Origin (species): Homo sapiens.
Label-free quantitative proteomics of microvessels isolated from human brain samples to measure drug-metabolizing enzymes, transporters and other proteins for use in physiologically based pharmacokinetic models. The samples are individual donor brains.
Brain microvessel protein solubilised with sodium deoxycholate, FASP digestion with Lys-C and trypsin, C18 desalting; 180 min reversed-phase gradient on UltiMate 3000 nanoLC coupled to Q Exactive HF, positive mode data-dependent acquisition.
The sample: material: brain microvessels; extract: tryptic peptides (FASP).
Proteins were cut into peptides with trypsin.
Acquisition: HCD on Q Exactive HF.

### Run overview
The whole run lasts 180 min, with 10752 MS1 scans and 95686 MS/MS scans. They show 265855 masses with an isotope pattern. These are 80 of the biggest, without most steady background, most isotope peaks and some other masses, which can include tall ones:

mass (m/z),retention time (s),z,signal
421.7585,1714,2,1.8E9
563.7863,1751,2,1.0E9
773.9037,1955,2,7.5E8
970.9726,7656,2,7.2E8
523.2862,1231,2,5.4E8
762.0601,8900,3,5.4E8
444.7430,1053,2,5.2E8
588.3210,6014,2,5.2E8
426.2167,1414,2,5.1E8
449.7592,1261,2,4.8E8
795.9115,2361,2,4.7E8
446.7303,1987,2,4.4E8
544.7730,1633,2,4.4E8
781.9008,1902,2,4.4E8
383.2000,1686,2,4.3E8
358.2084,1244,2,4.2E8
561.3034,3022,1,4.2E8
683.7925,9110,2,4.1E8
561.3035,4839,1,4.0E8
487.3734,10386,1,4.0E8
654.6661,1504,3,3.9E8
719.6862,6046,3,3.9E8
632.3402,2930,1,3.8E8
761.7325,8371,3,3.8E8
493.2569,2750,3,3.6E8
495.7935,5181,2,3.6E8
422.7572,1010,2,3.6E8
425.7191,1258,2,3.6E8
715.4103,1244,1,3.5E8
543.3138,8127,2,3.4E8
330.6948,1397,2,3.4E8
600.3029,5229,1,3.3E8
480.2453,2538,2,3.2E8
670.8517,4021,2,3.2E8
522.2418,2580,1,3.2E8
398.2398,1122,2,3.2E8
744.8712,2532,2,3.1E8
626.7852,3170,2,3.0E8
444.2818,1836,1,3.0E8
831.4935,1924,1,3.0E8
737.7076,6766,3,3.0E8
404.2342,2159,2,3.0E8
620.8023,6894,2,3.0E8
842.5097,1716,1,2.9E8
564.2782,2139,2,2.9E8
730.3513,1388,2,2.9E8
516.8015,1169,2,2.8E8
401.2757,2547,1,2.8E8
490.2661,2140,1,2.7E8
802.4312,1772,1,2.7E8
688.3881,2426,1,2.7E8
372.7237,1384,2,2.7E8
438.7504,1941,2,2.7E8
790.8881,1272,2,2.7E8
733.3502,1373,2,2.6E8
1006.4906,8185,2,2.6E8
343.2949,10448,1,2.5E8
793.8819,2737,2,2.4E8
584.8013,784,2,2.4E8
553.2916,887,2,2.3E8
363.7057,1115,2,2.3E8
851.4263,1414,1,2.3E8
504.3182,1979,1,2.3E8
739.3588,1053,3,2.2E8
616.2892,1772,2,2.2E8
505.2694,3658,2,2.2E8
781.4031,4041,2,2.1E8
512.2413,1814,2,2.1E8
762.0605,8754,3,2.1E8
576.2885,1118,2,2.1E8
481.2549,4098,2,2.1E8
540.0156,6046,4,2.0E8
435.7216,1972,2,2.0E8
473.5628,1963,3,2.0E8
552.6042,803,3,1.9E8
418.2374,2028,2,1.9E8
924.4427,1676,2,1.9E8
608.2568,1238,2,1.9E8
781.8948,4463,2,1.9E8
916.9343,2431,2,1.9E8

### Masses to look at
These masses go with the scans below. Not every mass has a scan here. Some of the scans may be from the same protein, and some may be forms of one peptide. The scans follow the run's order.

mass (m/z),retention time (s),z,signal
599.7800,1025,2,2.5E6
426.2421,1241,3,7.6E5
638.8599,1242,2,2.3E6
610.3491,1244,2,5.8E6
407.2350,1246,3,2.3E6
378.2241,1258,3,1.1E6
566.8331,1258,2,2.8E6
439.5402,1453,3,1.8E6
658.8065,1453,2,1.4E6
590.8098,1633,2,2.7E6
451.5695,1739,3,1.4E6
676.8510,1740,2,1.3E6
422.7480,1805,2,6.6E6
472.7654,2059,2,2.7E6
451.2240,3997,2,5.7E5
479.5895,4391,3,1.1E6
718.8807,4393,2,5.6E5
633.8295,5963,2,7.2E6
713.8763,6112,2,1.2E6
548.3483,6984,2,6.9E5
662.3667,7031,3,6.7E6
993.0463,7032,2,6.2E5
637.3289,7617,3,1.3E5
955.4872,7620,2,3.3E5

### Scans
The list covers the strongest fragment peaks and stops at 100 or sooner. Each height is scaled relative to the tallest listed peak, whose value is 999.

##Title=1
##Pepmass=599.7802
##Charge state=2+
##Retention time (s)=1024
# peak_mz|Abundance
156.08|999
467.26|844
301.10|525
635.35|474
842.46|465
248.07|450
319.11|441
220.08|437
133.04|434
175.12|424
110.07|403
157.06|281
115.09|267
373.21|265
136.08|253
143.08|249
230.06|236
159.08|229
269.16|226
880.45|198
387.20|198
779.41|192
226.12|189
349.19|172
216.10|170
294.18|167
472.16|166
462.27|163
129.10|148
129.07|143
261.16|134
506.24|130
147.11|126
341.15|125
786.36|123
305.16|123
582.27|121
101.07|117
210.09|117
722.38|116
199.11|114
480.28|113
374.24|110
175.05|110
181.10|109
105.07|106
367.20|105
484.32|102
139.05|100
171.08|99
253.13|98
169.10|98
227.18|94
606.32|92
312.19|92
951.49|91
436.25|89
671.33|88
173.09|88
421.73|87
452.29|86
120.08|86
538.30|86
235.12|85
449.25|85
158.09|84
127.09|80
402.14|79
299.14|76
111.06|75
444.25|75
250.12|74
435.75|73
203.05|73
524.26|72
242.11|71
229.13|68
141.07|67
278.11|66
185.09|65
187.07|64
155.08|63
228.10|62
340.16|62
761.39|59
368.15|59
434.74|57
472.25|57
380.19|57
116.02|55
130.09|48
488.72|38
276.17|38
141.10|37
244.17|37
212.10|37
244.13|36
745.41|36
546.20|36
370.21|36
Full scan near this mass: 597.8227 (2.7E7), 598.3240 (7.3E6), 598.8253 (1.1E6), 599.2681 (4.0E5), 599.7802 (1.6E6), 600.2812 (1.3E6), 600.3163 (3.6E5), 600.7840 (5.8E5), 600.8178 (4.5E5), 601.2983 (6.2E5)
Proposed peptides:
1. C(+57.02)SATGSPAPTIH: very high, 99%
Protein: Basement membrane-specific heparan sulfate proteoglycan core protein (HSPG2, P98160)
Explained peaks:
* 156.08 = y1
* 269.16 = y2
* 370.21 = y3
* 467.26 = y4
* 538.30 = y5
* 635.35 = y6
* 722.38 = y7
* 779.41 = y8
* 880.45 = y9
* 951.49 = y10
* 248.07 = b2
* 319.11 = b3
* 449.25 = y4-H2O
* 761.39 = y8-H2O
* 230.06 = b2-H2O
* 301.10 = b3-H2O
* 402.14 = b4-H2O
* 546.20 = b6-H2O
* 133.04 = a1
* 220.08 = a2
* 141.07 = int(SA-H2O)
* 141.10 = int(PA-CO)
* 155.08 = int(AT-H2O)
* 159.08 = int(SA)
* 169.10 = int(PA)
* 173.09 = int(AT)
* 181.10 = int(PT-H2O)
* 185.09 = int(SP)
* 199.11 = int(PT)
* 242.11 = int(GSP)
* 294.18 = int(PTI-H2O)
* 312.19 = int(PTI)
* 367.20 = int(PAPT)
* 480.28 = int(PAPTI)
* 110.07 = H immonium

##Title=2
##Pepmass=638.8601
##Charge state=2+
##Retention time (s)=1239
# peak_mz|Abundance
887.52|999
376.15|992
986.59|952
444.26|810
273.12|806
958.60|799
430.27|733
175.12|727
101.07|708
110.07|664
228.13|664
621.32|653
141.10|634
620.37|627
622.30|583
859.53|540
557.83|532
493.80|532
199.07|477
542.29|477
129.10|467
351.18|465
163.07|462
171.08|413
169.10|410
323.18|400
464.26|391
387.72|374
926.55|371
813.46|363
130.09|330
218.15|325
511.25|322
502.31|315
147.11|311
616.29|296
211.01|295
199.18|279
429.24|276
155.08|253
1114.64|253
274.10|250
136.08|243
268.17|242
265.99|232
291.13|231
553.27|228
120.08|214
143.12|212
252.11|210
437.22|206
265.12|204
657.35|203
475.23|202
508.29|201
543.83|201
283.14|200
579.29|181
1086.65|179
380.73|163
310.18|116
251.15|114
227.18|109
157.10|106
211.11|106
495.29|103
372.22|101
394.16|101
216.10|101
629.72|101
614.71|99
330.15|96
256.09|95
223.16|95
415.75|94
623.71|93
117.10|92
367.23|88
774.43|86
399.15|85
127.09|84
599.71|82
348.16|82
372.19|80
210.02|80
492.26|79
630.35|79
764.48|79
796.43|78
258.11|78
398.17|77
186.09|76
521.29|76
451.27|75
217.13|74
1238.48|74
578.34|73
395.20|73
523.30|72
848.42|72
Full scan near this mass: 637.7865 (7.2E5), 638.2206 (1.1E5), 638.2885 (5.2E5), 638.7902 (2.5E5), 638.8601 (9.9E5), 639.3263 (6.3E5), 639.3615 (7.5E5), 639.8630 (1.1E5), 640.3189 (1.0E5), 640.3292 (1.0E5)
Proposed peptides:
1. VGGHLRPGIVQSG: very high, 99%
Protein: Basement membrane-specific heparan sulfate proteoglycan core protein (HSPG2, P98160)
Explained peaks:
* 163.07 = y2
* 291.13 = y3
* 657.35 = y7
* 813.46 = y8
* 926.55 = y9
* 157.10 = b2
* 351.18 = b4
* 464.26 = b5
* 620.37 = b6
* 774.43 = b8
* 387.72 = b8(2+)
* 887.52 = b9
* 444.26 = b9(2+)
* 986.59 = b10
* 493.80 = b10(2+)
* 1114.64 = b11
* 557.83 = b11(2+)
* 273.12 = y3-H2O
* 274.10 = y3-NH3
* 372.19 = y4-H2O
* 542.29 = y6-H2O
* 796.43 = y8-NH3
* 523.30 = y10-H2O(2+)
* 129.10 = a2
* 323.18 = a4
* 859.53 = a9
* 958.60 = a10
* 630.35 = precursor-NH3(2+)
* 252.11 = int(GGH)
* 268.17 = int(PGI)
* 367.23 = int(PGIV)
* 495.29 = int(PGIVQ)
* 101.07 = Q immonium
* 110.07 = H immonium

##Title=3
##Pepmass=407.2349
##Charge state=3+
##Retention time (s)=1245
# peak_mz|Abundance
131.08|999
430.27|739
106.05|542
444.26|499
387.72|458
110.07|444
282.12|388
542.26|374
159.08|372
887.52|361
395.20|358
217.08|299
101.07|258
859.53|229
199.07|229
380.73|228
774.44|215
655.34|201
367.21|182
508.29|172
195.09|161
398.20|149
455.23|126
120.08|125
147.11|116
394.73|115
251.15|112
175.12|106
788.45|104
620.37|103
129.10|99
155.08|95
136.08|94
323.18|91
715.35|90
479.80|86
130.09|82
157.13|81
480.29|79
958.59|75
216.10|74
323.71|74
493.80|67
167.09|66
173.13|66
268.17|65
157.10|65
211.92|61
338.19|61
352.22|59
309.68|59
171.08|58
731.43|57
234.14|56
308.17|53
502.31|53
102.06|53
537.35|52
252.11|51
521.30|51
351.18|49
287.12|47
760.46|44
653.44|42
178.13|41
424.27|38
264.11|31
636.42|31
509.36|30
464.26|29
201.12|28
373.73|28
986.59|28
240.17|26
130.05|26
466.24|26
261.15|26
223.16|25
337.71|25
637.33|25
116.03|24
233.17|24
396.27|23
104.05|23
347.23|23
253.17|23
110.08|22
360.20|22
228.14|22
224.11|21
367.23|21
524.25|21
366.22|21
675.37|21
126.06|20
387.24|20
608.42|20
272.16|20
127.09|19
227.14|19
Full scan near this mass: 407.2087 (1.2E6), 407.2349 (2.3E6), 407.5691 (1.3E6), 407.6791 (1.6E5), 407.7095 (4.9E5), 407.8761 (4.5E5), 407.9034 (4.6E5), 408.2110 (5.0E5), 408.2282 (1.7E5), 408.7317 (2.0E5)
Relative to scan 2, this peptide measures about 57.02 Da lighter. Shared peaks include scan 2's b5, b6, b8, b8(2+), b9, b9(2+), b10 and b10(2+). Moved by the same mass: that scan's y2 to 106.05 (y1 here).
Proposed peptides:
1. VGGHLRPGIVQS: very high, 99%
Protein: Basement membrane-specific heparan sulfate proteoglycan core protein (HSPG2, P98160)
Explained peaks:
* 106.05 = y1
* 157.10 = b2
* 351.18 = b4
* 464.26 = b5
* 620.37 = b6
* 774.44 = b8
* 387.72 = b8(2+)
* 887.52 = b9
* 444.26 = b9(2+)
* 986.59 = b10
* 493.80 = b10(2+)
* 216.10 = y2-H2O
* 217.08 = y2-NH3
* 129.10 = a2
* 323.18 = a4
* 859.53 = a9
* 958.59 = a10
* 252.11 = int(GGH)
* 268.17 = int(PGI)
* 308.17 = int(GHL)
* 367.23 = int(PGIV)
* 424.27 = int(LRPG)
* 101.07 = Q immonium
* 110.07 = H immonium

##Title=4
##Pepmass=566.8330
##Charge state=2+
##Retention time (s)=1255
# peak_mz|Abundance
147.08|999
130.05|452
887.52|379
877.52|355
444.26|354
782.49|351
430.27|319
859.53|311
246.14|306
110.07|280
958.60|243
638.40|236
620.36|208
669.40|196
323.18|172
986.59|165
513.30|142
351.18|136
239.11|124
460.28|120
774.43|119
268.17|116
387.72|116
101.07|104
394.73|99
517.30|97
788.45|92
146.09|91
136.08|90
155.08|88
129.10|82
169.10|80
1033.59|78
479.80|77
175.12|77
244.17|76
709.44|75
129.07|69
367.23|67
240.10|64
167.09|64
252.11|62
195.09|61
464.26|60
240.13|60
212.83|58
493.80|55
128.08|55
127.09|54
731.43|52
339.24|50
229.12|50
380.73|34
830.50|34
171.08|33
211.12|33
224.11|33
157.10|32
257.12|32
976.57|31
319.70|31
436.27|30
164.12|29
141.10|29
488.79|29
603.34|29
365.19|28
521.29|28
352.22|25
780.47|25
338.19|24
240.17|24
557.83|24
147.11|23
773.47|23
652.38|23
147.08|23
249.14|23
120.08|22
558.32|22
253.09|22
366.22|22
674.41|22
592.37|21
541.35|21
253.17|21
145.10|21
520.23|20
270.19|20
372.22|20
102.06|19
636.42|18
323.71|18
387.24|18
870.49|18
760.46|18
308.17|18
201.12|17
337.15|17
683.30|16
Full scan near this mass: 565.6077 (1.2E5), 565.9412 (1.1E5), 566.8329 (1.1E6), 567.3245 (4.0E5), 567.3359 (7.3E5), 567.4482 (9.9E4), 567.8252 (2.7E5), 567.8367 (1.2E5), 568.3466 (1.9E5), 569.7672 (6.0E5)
Relative to scan 3, this peptide measures about 87.03 Da lighter. The peaks in common include that scan's b5, b6, b8, b8(2+), b9, b9(2+), b10 and b10(2+).
Proposed peptides:
1. VGGHLRPGIVQ: very high, 99%
Protein: Basement membrane-specific heparan sulfate proteoglycan core protein (HSPG2, P98160)
Explained peaks:
* 147.08 = y1
* 246.14 = y2
* 513.30 = y5
* 669.40 = y6
* 782.49 = y7
* 460.28 = y8(2+)
* 976.57 = y9
* 488.79 = y9(2+)
* 1033.59 = y10
* 517.30 = y10(2+)
* 157.10 = b2
* 351.18 = b4
* 464.26 = b5
* 620.36 = b6
* 774.43 = b8
* 387.72 = b8(2+)
* 887.52 = b9
* 444.26 = b9(2+)
* 986.59 = b10
* 493.80 = b10(2+)
* 129.07 = y1-H2O
* 130.05 = y1-NH3
* 229.12 = y2-NH3
* 652.38 = y6-NH3
* 603.34 = b6-NH3
* 870.49 = b9-NH3
* 129.10 = a2
* 323.18 = a4
* 436.27 = a5
* 592.37 = a6
* 859.53 = a9
* 958.60 = a10
* 557.83 = precursor-H2O(2+)
* 558.32 = precursor-NH3(2+)
* 127.09 = int(PG-CO)
* 155.08 = int(PG)
* 167.09 = int(GH-CO)
* 195.09 = int(GH)
* 252.11 = int(GGH)
* 268.17 = int(PGI)
* 270.19 = int(LR)
* 308.17 = int(GHL)
* 365.19 = int(GGHL)
* 367.23 = int(PGIV)
* 101.07 = Q immonium
* 110.07 = H immonium

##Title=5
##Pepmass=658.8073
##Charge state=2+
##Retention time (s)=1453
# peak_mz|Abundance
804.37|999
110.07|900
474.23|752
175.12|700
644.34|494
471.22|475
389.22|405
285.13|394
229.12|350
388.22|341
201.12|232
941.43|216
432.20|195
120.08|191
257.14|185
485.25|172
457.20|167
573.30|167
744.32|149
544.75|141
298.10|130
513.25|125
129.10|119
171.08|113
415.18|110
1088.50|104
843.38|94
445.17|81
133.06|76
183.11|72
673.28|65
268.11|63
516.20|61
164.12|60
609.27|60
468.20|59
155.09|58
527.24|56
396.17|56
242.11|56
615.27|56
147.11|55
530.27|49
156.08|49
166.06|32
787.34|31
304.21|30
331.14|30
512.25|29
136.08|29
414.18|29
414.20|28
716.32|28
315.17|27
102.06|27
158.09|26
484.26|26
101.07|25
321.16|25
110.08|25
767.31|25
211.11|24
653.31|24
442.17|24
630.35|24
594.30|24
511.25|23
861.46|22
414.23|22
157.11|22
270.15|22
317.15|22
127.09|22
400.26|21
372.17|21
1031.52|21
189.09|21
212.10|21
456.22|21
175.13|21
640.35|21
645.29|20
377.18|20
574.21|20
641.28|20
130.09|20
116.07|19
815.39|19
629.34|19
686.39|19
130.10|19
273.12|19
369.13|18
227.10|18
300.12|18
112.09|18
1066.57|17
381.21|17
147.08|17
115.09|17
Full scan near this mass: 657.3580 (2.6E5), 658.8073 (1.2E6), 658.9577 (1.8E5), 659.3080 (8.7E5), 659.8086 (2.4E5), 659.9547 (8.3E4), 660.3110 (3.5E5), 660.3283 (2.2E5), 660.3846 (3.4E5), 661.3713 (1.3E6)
Proposed peptides:
1. VEFHC(+57.02)AVPSDR: very high, 99%
Protein: Basement membrane-specific heparan sulfate proteoglycan core protein (HSPG2, P98160)
Explained peaks:
* 175.12 = y1
* 377.18 = y3
* 474.23 = y4
* 573.30 = y5
* 644.34 = y6
* 804.37 = y7
* 941.43 = y8
* 471.22 = y8(2+)
* 1088.50 = y9
* 544.75 = y9(2+)
* 609.27 = y10(2+)
* 229.12 = b2
* 513.25 = b4
* 673.28 = b5
* 744.32 = b6
* 843.38 = b7
* 157.11 = y1-H2O
* 158.09 = y1-NH3
* 273.12 = y2-NH3
* 456.22 = y4-H2O
* 457.20 = y4-NH3
* 787.34 = y7-NH3
* 211.11 = b2-H2O
* 201.12 = a2
* 485.25 = a4
* 645.29 = a5
* 716.32 = a6
* 815.39 = a7
* 257.14 = int(FH-CO)
* 285.13 = int(FH)
* 298.10 = int(HC(+57.02))
* 300.12 = int(PSD)
* 331.14 = int(C(+57.02)AV)
* 369.13 = int(HC(+57.02)A)
* 396.17 = int(EFH-H2O)
* 414.18 = int(EFH)
* 445.17 = int(FHC(+57.02))
* 468.20 = int(HC(+57.02)AV)
* 516.20 = int(FHC(+57.02)A)
* 574.21 = int(EFHC(+57.02))
* 102.06 = E immonium
* 110.07 = H immonium
* 112.09 = R-NH3 immonium
* 120.08 = F immonium

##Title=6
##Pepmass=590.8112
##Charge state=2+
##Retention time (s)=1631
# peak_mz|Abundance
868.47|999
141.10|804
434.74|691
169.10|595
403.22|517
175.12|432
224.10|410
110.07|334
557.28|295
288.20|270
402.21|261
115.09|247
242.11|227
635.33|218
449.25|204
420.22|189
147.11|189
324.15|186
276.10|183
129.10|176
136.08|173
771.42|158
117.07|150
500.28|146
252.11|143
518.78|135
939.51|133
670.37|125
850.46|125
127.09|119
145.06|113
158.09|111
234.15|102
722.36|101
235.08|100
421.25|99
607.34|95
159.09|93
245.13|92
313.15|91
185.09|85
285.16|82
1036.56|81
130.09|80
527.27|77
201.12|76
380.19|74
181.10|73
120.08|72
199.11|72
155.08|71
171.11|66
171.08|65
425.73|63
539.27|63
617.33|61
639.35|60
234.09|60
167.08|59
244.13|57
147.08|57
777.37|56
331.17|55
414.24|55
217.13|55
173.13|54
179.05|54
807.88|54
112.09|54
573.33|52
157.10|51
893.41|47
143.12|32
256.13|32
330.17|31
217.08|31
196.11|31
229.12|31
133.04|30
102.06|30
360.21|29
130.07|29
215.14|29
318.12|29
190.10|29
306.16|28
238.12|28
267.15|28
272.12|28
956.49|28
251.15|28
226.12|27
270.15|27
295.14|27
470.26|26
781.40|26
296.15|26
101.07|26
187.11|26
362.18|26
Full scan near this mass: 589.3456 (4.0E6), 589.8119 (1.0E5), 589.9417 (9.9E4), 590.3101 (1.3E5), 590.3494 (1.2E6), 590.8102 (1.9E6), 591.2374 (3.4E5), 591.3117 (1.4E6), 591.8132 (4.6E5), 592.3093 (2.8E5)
Proposed peptides:
1. GSPAPTIHWSK: very high, 99%
Protein: Basement membrane-specific heparan sulfate proteoglycan core protein (HSPG2, P98160)
Explained peaks:
* 147.11 = y1
* 234.15 = y2
* 420.22 = y3
* 557.28 = y4
* 670.37 = y5
* 771.42 = y6
* 868.47 = y7
* 434.74 = y7(2+)
* 939.51 = y8
* 470.26 = y8(2+)
* 1036.56 = y9
* 518.78 = y9(2+)
* 145.06 = b2
* 242.11 = b3
* 313.15 = b4
* 129.10 = y1-H2O
* 130.09 = y1-NH3
* 402.21 = y3-H2O
* 539.27 = y4-H2O
* 850.46 = y7-H2O
* 425.73 = y7-H2O(2+)
* 224.10 = b3-H2O
* 295.14 = b4-H2O
* 117.07 = a2
* 285.16 = a4
* 141.10 = int(PA-CO)
* 157.10 = int(SP-CO)
* 167.08 = int(SP-H2O)
* 169.10 = int(PA)
* 171.11 = int(PT-CO)
* 181.10 = int(PT-H2O)
* 185.09 = int(SP)
* 199.11 = int(PT)
* 215.14 = int(TI)
* 238.12 = int(SPA-H2O)
* 251.15 = int(IH)
* 256.13 = int(SPA)
* 270.15 = int(APT)
* 296.15 = int(HW-CO)
* 324.15 = int(HW)
* 449.25 = int(PTIH)
* 635.33 = int(PTIHW)
* 722.36 = int(PTIHWS)
* 110.07 = H immonium
* 159.09 = W immonium

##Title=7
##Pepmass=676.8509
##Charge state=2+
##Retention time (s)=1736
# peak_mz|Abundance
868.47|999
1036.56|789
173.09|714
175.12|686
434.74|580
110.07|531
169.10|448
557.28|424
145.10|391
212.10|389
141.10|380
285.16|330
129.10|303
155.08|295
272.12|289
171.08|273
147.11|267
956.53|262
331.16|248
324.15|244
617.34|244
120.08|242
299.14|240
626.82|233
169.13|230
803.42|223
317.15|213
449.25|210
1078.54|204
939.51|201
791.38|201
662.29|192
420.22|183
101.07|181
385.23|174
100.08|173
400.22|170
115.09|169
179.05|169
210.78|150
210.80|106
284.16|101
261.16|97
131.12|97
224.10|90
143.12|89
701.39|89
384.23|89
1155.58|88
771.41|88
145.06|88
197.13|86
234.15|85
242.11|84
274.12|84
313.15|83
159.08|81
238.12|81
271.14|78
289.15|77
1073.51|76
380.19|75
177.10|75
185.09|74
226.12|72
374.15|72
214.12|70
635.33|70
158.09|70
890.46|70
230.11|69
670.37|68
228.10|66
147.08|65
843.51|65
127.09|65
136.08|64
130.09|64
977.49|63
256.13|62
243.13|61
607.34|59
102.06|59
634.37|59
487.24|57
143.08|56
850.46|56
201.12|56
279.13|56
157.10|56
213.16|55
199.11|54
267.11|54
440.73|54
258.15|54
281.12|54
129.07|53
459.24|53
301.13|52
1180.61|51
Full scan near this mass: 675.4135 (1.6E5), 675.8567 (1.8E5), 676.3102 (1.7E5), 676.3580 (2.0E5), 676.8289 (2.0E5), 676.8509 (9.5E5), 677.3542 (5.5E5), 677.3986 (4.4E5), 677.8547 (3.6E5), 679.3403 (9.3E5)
Against scan 6, this peptide measures about 172.08 Da heavier. Recurring here: scan 6's y3, y4, y5, y6, y7, y7(2+), y8 and y9. Shifted by that mass: that scan's b2 to 317.15 (b4 here).
Proposed peptides:
1. ATGSPAPTIHWSK: very high, 99%
Protein: Basement membrane-specific heparan sulfate proteoglycan core protein (HSPG2, P98160)
Explained peaks:
* 147.11 = y1
* 234.15 = y2
* 420.22 = y3
* 557.28 = y4
* 670.37 = y5
* 771.41 = y6
* 868.47 = y7
* 434.74 = y7(2+)
* 939.51 = y8
* 1036.56 = y9
* 1180.61 = y11
* 173.09 = b2
* 230.11 = b3
* 317.15 = b4
* 129.10 = y1-H2O
* 130.09 = y1-NH3
* 850.46 = y7-H2O
* 155.08 = b2-H2O
* 212.10 = b3-H2O
* 299.14 = b4-H2O
* 145.10 = a2
* 289.15 = a4
* 224.10 = int(GSP-H2O)
* 238.12 = int(SPA-H2O)
* 242.11 = int(GSP)
* 256.13 = int(SPA)
* 313.15 = int(GSPA)
* 449.25 = int(PTIH)
* 617.34 = int(PAPTIH)
* 635.33 = int(PTIHW)
* 110.07 = H immonium

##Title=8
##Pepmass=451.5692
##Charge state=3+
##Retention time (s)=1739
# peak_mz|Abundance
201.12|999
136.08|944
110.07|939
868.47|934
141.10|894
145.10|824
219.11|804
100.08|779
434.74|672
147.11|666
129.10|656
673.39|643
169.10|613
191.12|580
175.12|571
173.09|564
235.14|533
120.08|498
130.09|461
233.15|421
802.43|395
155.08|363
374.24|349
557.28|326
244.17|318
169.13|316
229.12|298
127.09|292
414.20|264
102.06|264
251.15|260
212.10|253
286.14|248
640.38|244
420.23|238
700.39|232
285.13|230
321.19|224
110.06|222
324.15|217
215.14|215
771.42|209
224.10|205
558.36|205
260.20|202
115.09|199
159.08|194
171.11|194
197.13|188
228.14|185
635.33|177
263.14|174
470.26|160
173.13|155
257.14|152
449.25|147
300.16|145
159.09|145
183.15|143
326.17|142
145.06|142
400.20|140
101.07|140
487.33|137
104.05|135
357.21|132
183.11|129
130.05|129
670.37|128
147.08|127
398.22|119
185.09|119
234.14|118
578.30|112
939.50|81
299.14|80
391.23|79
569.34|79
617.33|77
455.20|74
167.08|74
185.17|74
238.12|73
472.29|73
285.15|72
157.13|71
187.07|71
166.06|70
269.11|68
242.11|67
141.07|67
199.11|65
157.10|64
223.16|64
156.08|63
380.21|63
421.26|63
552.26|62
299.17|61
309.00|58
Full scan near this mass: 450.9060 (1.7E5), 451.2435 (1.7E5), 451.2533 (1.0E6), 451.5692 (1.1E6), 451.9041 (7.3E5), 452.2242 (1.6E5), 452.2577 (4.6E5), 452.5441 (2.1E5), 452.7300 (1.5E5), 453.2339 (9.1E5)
Same neutral mass as scan 7, at another charge and at about the same time. The peaks in common include scan 7's y2, y3, y4, y5, y6, y7, y7(2+) and y8.
Proposed peptides:
1. ATGSPAPTIHWSK: very high, 99%
Protein: Basement membrane-specific heparan sulfate proteoglycan core protein (HSPG2, P98160)
Explained peaks:
* 147.11 = y1
* 234.14 = y2
* 420.23 = y3
* 557.28 = y4
* 670.37 = y5
* 771.42 = y6
* 868.47 = y7
* 434.74 = y7(2+)
* 939.50 = y8
* 470.26 = y8(2+)
* 173.09 = b2
* 414.20 = b5
* 129.10 = y1-H2O
* 130.09 = y1-NH3
* 155.08 = b2-H2O
* 212.10 = b3-H2O
* 299.14 = b4-H2O
* 145.10 = a2
* 224.10 = int(GSP-H2O)
* 242.11 = int(GSP)
* 449.25 = int(PTIH)
* 635.33 = int(PTIHW)
* 110.07 = H immonium
* 159.09 = W immonium

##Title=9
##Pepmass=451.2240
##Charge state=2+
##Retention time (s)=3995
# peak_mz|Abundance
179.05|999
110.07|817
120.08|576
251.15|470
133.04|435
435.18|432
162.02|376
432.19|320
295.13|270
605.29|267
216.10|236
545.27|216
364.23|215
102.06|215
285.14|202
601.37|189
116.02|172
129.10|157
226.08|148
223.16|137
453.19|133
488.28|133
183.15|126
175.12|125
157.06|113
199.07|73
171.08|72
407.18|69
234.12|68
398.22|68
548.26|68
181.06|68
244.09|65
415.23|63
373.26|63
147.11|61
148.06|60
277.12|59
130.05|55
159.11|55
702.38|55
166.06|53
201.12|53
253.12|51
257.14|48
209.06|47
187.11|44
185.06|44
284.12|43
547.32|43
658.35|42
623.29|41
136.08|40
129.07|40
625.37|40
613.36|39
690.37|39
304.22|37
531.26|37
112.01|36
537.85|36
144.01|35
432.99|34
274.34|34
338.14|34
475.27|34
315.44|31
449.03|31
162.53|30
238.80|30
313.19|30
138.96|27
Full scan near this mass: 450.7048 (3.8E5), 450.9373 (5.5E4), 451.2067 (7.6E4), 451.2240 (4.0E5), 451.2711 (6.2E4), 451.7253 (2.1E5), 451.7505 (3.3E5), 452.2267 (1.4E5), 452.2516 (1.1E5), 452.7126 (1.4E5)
Proposed peptides:
1. NELLHFE: very high, 98%
Protein: Basement membrane-specific heparan sulfate proteoglycan core protein (HSPG2, P98160)
Explained peaks:
* 148.06 = y1
* 295.13 = y2
* 432.19 = y3
* 545.27 = y4
* 658.35 = y5
* 244.09 = b2
* 130.05 = y1-H2O
* 277.12 = y2-H2O
* 226.08 = b2-H2O
* 216.10 = a2
* 364.23 = int(LLH)
* 398.22 = int(LHF)
* 102.06 = E immonium
* 110.07 = H immonium
* 120.08 = F immonium

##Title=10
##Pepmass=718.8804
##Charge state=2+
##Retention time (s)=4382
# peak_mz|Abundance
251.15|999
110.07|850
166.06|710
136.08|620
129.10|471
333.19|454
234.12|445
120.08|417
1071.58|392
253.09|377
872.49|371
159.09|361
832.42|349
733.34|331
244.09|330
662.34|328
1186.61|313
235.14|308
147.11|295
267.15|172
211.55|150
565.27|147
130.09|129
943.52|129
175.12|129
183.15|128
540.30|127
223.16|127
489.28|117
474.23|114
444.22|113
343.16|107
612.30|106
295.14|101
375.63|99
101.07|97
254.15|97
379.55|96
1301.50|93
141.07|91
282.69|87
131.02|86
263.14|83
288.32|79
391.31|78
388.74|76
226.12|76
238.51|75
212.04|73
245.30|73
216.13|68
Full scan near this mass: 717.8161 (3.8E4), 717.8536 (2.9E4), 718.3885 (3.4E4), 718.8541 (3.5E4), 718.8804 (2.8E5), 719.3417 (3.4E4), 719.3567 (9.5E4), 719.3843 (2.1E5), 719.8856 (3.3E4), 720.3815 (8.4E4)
Proposed peptides:
1. IHDGAAPISLEWK: very high, 99%
Protein: Basement membrane-specific heparan sulfate proteoglycan core protein (HSPG2, P98160)
Explained peaks:
* 147.11 = y1
* 333.19 = y2
* 872.49 = y7
* 943.52 = y8
* 1071.58 = y10
* 1186.61 = y11
* 251.15 = b2
* 565.27 = b6
* 129.10 = y1-H2O
* 130.09 = y1-NH3
* 444.22 = y3-H2O
* 223.16 = a2
* 244.09 = int(DGA)
* 253.09 = int(HD)
* 540.30 = int(PISLE)
* 110.07 = H immonium
* 159.09 = W immonium

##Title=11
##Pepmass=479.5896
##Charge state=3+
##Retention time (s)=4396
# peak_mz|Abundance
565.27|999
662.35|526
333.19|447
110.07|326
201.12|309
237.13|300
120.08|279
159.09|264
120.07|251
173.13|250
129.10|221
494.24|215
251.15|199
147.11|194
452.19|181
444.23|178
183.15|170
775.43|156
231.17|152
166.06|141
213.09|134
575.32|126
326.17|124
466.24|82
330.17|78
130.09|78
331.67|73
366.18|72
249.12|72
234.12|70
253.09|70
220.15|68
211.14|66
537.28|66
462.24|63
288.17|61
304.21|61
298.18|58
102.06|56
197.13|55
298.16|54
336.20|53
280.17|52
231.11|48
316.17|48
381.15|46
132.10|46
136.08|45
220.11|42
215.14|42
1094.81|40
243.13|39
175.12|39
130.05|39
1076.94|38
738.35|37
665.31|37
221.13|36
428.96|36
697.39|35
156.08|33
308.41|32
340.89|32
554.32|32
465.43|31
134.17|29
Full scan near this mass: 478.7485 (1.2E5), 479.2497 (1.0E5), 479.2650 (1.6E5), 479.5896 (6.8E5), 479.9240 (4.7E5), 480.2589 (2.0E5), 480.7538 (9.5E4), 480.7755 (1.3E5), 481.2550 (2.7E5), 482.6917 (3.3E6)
Same neutral mass as scan 10, at another charge and at about the same time. The peaks in common include scan 10's b2, b6, y1 and y2.
Proposed peptides:
1. IHDGAAPISLEWK: very high, 99%
Protein: Basement membrane-specific heparan sulfate proteoglycan core protein (HSPG2, P98160)
Explained peaks:
* 147.11 = y1
* 333.19 = y2
* 462.24 = y3
* 575.32 = y4
* 662.35 = y5
* 775.43 = y6
* 251.15 = b2
* 366.18 = b3
* 494.24 = b5
* 565.27 = b6
* 331.67 = b7(2+)
* 129.10 = y1-H2O
* 130.09 = y1-NH3
* 316.17 = y2-NH3
* 444.23 = y3-H2O
* 466.24 = a5
* 537.28 = a6
* 173.13 = int(IS-CO)
* 183.15 = int(PI-CO)
* 201.12 = int(IS)
* 211.14 = int(PI)
* 215.14 = int(LE-CO)
* 243.13 = int(LE)
* 253.09 = int(HD)
* 280.17 = int(PIS-H2O)
* 298.18 = int(PIS)
* 330.17 = int(SLE)
* 381.15 = int(HDGA)
* 102.06 = E immonium
* 110.07 = H immonium
* 159.09 = W immonium

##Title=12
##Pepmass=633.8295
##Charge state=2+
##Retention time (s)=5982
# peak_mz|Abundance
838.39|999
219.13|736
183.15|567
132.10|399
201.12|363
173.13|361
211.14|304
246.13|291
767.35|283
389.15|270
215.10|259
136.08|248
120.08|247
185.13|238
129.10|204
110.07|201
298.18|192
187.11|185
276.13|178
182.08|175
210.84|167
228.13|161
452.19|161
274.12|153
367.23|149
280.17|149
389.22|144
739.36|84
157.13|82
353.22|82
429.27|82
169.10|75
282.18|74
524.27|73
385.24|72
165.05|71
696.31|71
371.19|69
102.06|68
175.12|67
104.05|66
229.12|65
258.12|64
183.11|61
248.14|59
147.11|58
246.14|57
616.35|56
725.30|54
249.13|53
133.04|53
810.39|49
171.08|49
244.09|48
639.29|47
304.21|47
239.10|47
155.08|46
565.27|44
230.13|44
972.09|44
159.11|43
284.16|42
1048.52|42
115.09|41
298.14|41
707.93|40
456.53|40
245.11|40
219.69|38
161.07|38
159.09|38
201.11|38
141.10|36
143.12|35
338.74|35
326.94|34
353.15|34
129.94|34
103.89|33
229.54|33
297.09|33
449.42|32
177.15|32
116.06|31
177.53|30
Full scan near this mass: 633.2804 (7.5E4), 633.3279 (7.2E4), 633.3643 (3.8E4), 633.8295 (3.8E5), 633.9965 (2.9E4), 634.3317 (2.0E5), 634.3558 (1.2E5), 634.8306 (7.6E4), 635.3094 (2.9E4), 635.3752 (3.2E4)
Proposed peptides:
1. C(+57.02)LIHDGAAPISL: very high, 99%
Protein: Basement membrane-specific heparan sulfate proteoglycan core protein (HSPG2, P98160)
Explained peaks:
* 132.10 = y1
* 219.13 = y2
* 429.27 = y4
* 274.12 = b2
* 524.27 = b4
* 639.29 = b5
* 696.31 = b6
* 767.35 = b7
* 838.39 = b8
* 1048.52 = b10
* 201.12 = y2-H2O
* 133.04 = a1
* 246.13 = a2
* 739.36 = a7
* 810.39 = a8
* 244.09 = int(DGA)
* 280.17 = int(PIS-H2O)
* 282.18 = int(API)
* 298.18 = int(PIS)
* 353.22 = int(AAPI)
* 110.07 = H immonium

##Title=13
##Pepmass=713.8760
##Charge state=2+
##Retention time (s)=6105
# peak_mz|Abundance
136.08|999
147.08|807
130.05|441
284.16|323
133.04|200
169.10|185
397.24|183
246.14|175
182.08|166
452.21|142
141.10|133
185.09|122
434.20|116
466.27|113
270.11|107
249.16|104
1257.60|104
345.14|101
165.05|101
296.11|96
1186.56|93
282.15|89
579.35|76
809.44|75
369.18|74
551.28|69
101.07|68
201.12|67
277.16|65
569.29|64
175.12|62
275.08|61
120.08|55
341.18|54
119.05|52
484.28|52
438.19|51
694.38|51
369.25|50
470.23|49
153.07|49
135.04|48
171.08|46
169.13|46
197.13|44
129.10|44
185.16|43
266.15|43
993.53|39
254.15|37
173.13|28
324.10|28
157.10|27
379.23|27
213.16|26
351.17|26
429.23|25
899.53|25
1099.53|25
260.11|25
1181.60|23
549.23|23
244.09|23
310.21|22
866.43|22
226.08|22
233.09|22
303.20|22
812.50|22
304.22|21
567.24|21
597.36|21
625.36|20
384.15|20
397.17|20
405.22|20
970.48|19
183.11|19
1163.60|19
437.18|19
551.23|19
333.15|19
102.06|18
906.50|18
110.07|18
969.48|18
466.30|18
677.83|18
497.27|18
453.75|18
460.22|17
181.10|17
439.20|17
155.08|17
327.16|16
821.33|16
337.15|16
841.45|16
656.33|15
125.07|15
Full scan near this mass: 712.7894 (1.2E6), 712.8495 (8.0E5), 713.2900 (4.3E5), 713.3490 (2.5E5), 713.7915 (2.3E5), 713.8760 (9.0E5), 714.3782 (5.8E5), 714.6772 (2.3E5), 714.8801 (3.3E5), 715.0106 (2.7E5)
Proposed peptides:
1. SPVISIDPPSSTVQ: very high, 99%
Protein: Basement membrane-specific heparan sulfate proteoglycan core protein (HSPG2, P98160)
Explained peaks:
* 147.08 = y1
* 246.14 = y2
* 185.09 = b2
* 284.16 = b3
* 397.24 = b4
* 484.28 = b5
* 597.36 = b6
* 809.44 = b8
* 906.50 = b9
* 993.53 = b10
* 1181.60 = b12
* 130.05 = y1-NH3
* 266.15 = b3-H2O
* 379.23 = b4-H2O
* 466.27 = b5-H2O
* 579.35 = b6-H2O
* 694.38 = b7-H2O
* 1163.60 = b12-H2O
* 157.10 = a2
* 369.25 = a4
* 282.15 = int(PPS)
* 310.21 = int(PVI)
* 369.18 = int(PPSS)
* 397.17 = int(DPPS)
* 429.23 = int(ISID)
* 470.23 = int(PPSST)
* 569.29 = int(PPSSTV)
* 625.36 = int(PVISID)
* 101.07 = Q immonium

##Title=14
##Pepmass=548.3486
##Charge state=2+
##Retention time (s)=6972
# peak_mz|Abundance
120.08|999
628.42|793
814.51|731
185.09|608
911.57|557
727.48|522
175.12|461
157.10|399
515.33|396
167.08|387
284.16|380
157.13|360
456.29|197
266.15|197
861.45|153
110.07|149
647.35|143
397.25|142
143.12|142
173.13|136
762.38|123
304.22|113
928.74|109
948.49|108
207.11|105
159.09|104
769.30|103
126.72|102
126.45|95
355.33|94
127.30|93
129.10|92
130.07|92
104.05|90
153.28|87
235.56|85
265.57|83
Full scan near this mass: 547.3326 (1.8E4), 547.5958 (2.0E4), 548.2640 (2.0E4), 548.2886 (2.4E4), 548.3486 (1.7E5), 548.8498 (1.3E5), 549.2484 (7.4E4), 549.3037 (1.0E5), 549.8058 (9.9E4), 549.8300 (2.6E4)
Proposed peptides:
1. ALPSVLINIR: very high, 99%
Protein: Basement membrane-specific heparan sulfate proteoglycan core protein (HSPG2, P98160)
Explained peaks:
* 175.12 = y1
* 515.33 = y4
* 628.42 = y5
* 727.48 = y6
* 814.51 = y7
* 911.57 = y8
* 456.29 = y8(2+)
* 157.13 = a2
* 157.10 = int(PS-CO)
* 167.08 = int(PS-H2O)
* 185.09 = int(PS)
* 266.15 = int(PSV-H2O)
* 284.16 = int(PSV)
* 397.25 = int(LPSV)

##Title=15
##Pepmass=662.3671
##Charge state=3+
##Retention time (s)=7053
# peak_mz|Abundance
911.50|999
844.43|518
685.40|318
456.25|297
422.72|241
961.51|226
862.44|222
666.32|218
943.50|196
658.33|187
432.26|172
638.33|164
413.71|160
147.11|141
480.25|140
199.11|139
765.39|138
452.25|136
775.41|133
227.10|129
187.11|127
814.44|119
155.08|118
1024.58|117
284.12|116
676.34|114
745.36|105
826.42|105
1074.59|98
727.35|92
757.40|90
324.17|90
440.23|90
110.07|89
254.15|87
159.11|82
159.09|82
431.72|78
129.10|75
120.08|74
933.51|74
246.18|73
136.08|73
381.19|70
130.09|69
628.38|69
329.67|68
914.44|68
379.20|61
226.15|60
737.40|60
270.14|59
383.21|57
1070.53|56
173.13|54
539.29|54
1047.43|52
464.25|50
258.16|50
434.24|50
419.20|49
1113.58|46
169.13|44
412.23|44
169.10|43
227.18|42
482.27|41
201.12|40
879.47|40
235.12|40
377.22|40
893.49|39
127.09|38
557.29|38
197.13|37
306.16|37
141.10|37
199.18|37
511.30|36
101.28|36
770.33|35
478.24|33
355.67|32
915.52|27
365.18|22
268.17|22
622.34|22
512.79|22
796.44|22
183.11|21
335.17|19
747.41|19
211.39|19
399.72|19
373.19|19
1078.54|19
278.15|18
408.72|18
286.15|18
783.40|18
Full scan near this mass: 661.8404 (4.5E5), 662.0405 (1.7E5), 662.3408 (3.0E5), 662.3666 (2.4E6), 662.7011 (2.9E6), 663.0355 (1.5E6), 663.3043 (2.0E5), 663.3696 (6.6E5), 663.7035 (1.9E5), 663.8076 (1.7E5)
Proposed peptides:
1. SVHGPPTVSVLPEGPVWVK: very high, 99%
Protein: Basement membrane-specific heparan sulfate proteoglycan core protein (HSPG2, P98160)
Explained peaks:
* 147.11 = y1
* 246.18 = y2
* 432.26 = y3
* 628.38 = y5
* 685.40 = y6
* 814.44 = y7
* 911.50 = y8
* 456.25 = y8(2+)
* 1024.58 = y9
* 512.79 = y9(2+)
* 187.11 = b2
* 324.17 = b3
* 381.19 = b4
* 478.24 = b5
* 676.34 = b7
* 775.41 = b8
* 862.44 = b9
* 431.72 = b9(2+)
* 961.51 = b10
* 1074.59 = b11
* 129.10 = y1-H2O
* 130.09 = y1-NH3
* 796.44 = y7-H2O
* 893.49 = y8-H2O
* 169.10 = b2-H2O
* 306.16 = b3-H2O
* 658.33 = b7-H2O
* 329.67 = b7-H2O(2+)
* 757.40 = b8-H2O
* 379.20 = b8-H2O(2+)
* 844.43 = b9-H2O
* 422.72 = b9-H2O(2+)
* 943.50 = b10-H2O
* 159.11 = a2
* 933.51 = a10
* 127.09 = int(GP-CO)
* 155.08 = int(GP)
* 169.13 = int(PV-CO)
* 173.13 = int(TV-CO)
* 183.11 = int(TV-H2O)
* 197.13 = int(PV)
* 199.11 = int(PT)
* 201.12 = int(TV)
* 227.10 = int(PE)
* 254.15 = int(GPV)
* 258.16 = int(VW-CO)
* 284.12 = int(PEG)
* 286.15 = int(VW)
* 383.21 = int(PVW)
* 440.23 = int(GPVW)
* 480.25 = int(PEGPV)
* 666.32 = int(PEGPVW)
* 110.07 = H immonium
* 159.09 = W immonium

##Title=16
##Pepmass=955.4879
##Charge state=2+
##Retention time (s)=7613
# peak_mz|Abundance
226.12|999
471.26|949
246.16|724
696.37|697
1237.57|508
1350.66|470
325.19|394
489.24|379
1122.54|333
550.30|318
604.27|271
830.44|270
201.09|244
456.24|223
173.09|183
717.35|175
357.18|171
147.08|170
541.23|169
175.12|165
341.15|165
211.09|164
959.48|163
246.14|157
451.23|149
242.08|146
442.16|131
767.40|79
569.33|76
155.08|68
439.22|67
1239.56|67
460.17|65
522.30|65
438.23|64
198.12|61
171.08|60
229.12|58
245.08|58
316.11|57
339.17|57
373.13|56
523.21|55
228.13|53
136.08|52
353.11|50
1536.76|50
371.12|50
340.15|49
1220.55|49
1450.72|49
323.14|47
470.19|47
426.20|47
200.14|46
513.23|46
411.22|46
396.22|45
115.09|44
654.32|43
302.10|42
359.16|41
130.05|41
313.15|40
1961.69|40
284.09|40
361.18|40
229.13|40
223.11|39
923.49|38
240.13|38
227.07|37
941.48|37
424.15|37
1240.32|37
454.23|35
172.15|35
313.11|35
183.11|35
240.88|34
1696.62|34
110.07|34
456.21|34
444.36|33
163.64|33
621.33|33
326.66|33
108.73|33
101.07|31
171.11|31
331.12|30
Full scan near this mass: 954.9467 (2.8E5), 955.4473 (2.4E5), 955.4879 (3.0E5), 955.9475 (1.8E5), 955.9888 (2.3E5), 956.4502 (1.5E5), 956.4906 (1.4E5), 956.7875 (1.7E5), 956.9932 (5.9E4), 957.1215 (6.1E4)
Proposed peptides:
1. QVEVIVDTGAMAPGAPQVQ: high, 95%
Protein: Basement membrane-specific heparan sulfate proteoglycan core protein (HSPG2, P98160)
Explained peaks:
* 147.08 = y1
* 246.14 = y2
* 471.26 = y4
* 696.37 = y7
* 767.40 = y8
* 228.13 = b2
* 357.18 = b3
* 456.24 = b4
* 569.33 = b5
* 1536.76 = b16
* 130.05 = y1-NH3
* 229.12 = y2-NH3
* 454.23 = y4-NH3
* 339.17 = b3-H2O
* 340.15 = b3-NH3
* 438.23 = b4-H2O
* 439.22 = b4-NH3
* 923.49 = b9-H2O
* 101.07 = a1
* 200.14 = a2
* 226.12 = int(APG)
* 325.19 = int(PQV)
* 396.22 = int(APQV)
* 451.23 = int(PGAPQ)
* 550.30 = int(PGAPQV)

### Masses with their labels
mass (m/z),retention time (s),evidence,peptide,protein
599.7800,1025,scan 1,C(+57.02)SATGSPAPTIH,HSPG2
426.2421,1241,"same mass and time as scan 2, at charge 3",VGGHLRPGIVQSG,HSPG2
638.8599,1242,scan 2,VGGHLRPGIVQSG,HSPG2
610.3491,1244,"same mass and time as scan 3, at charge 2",VGGHLRPGIVQS,HSPG2
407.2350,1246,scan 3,VGGHLRPGIVQS,HSPG2
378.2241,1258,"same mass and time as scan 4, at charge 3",VGGHLRPGIVQ,HSPG2
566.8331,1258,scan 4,VGGHLRPGIVQ,HSPG2
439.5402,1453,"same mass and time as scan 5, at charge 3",VEFHC(+57.02)AVPSDR,HSPG2
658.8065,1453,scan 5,VEFHC(+57.02)AVPSDR,HSPG2
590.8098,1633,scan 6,GSPAPTIHWSK,HSPG2
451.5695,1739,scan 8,ATGSPAPTIHWSK,HSPG2
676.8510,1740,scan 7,ATGSPAPTIHWSK,HSPG2
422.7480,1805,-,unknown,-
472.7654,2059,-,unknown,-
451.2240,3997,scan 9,NELLHFE,HSPG2
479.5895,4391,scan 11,IHDGAAPISLEWK,HSPG2
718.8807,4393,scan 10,IHDGAAPISLEWK,HSPG2
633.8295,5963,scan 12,C(+57.02)LIHDGAAPISL,HSPG2
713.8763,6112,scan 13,SPVISIDPPSSTVQ,HSPG2
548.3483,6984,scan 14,ALPSVLINIR,HSPG2
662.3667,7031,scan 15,SVHGPPTVSVLPEGPVWVK,HSPG2
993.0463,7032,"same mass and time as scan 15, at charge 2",SVHGPPTVSVLPEGPVWVK,HSPG2
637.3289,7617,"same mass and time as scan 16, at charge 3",QVEVIVDTGAMAPGAPQVQ,HSPG2
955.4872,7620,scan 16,QVEVIVDTGAMAPGAPQVQ,HSPG2

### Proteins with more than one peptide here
- Scans 1, 2, 3, 4, 5, 6, 7, 8, 9, 10, 11, 12, 13, 14, 15 and 16: 14 peptides of Basement membrane-specific heparan sulfate proteoglycan core protein (HSPG2, P98160). These scans cover residues 3021-3034, 3043-3057, 3107-3125, 3197-3215, 3233-3247, 3347-3353, 3417-3427, 3485-3494 and 3525-3537 of its 4391 residues.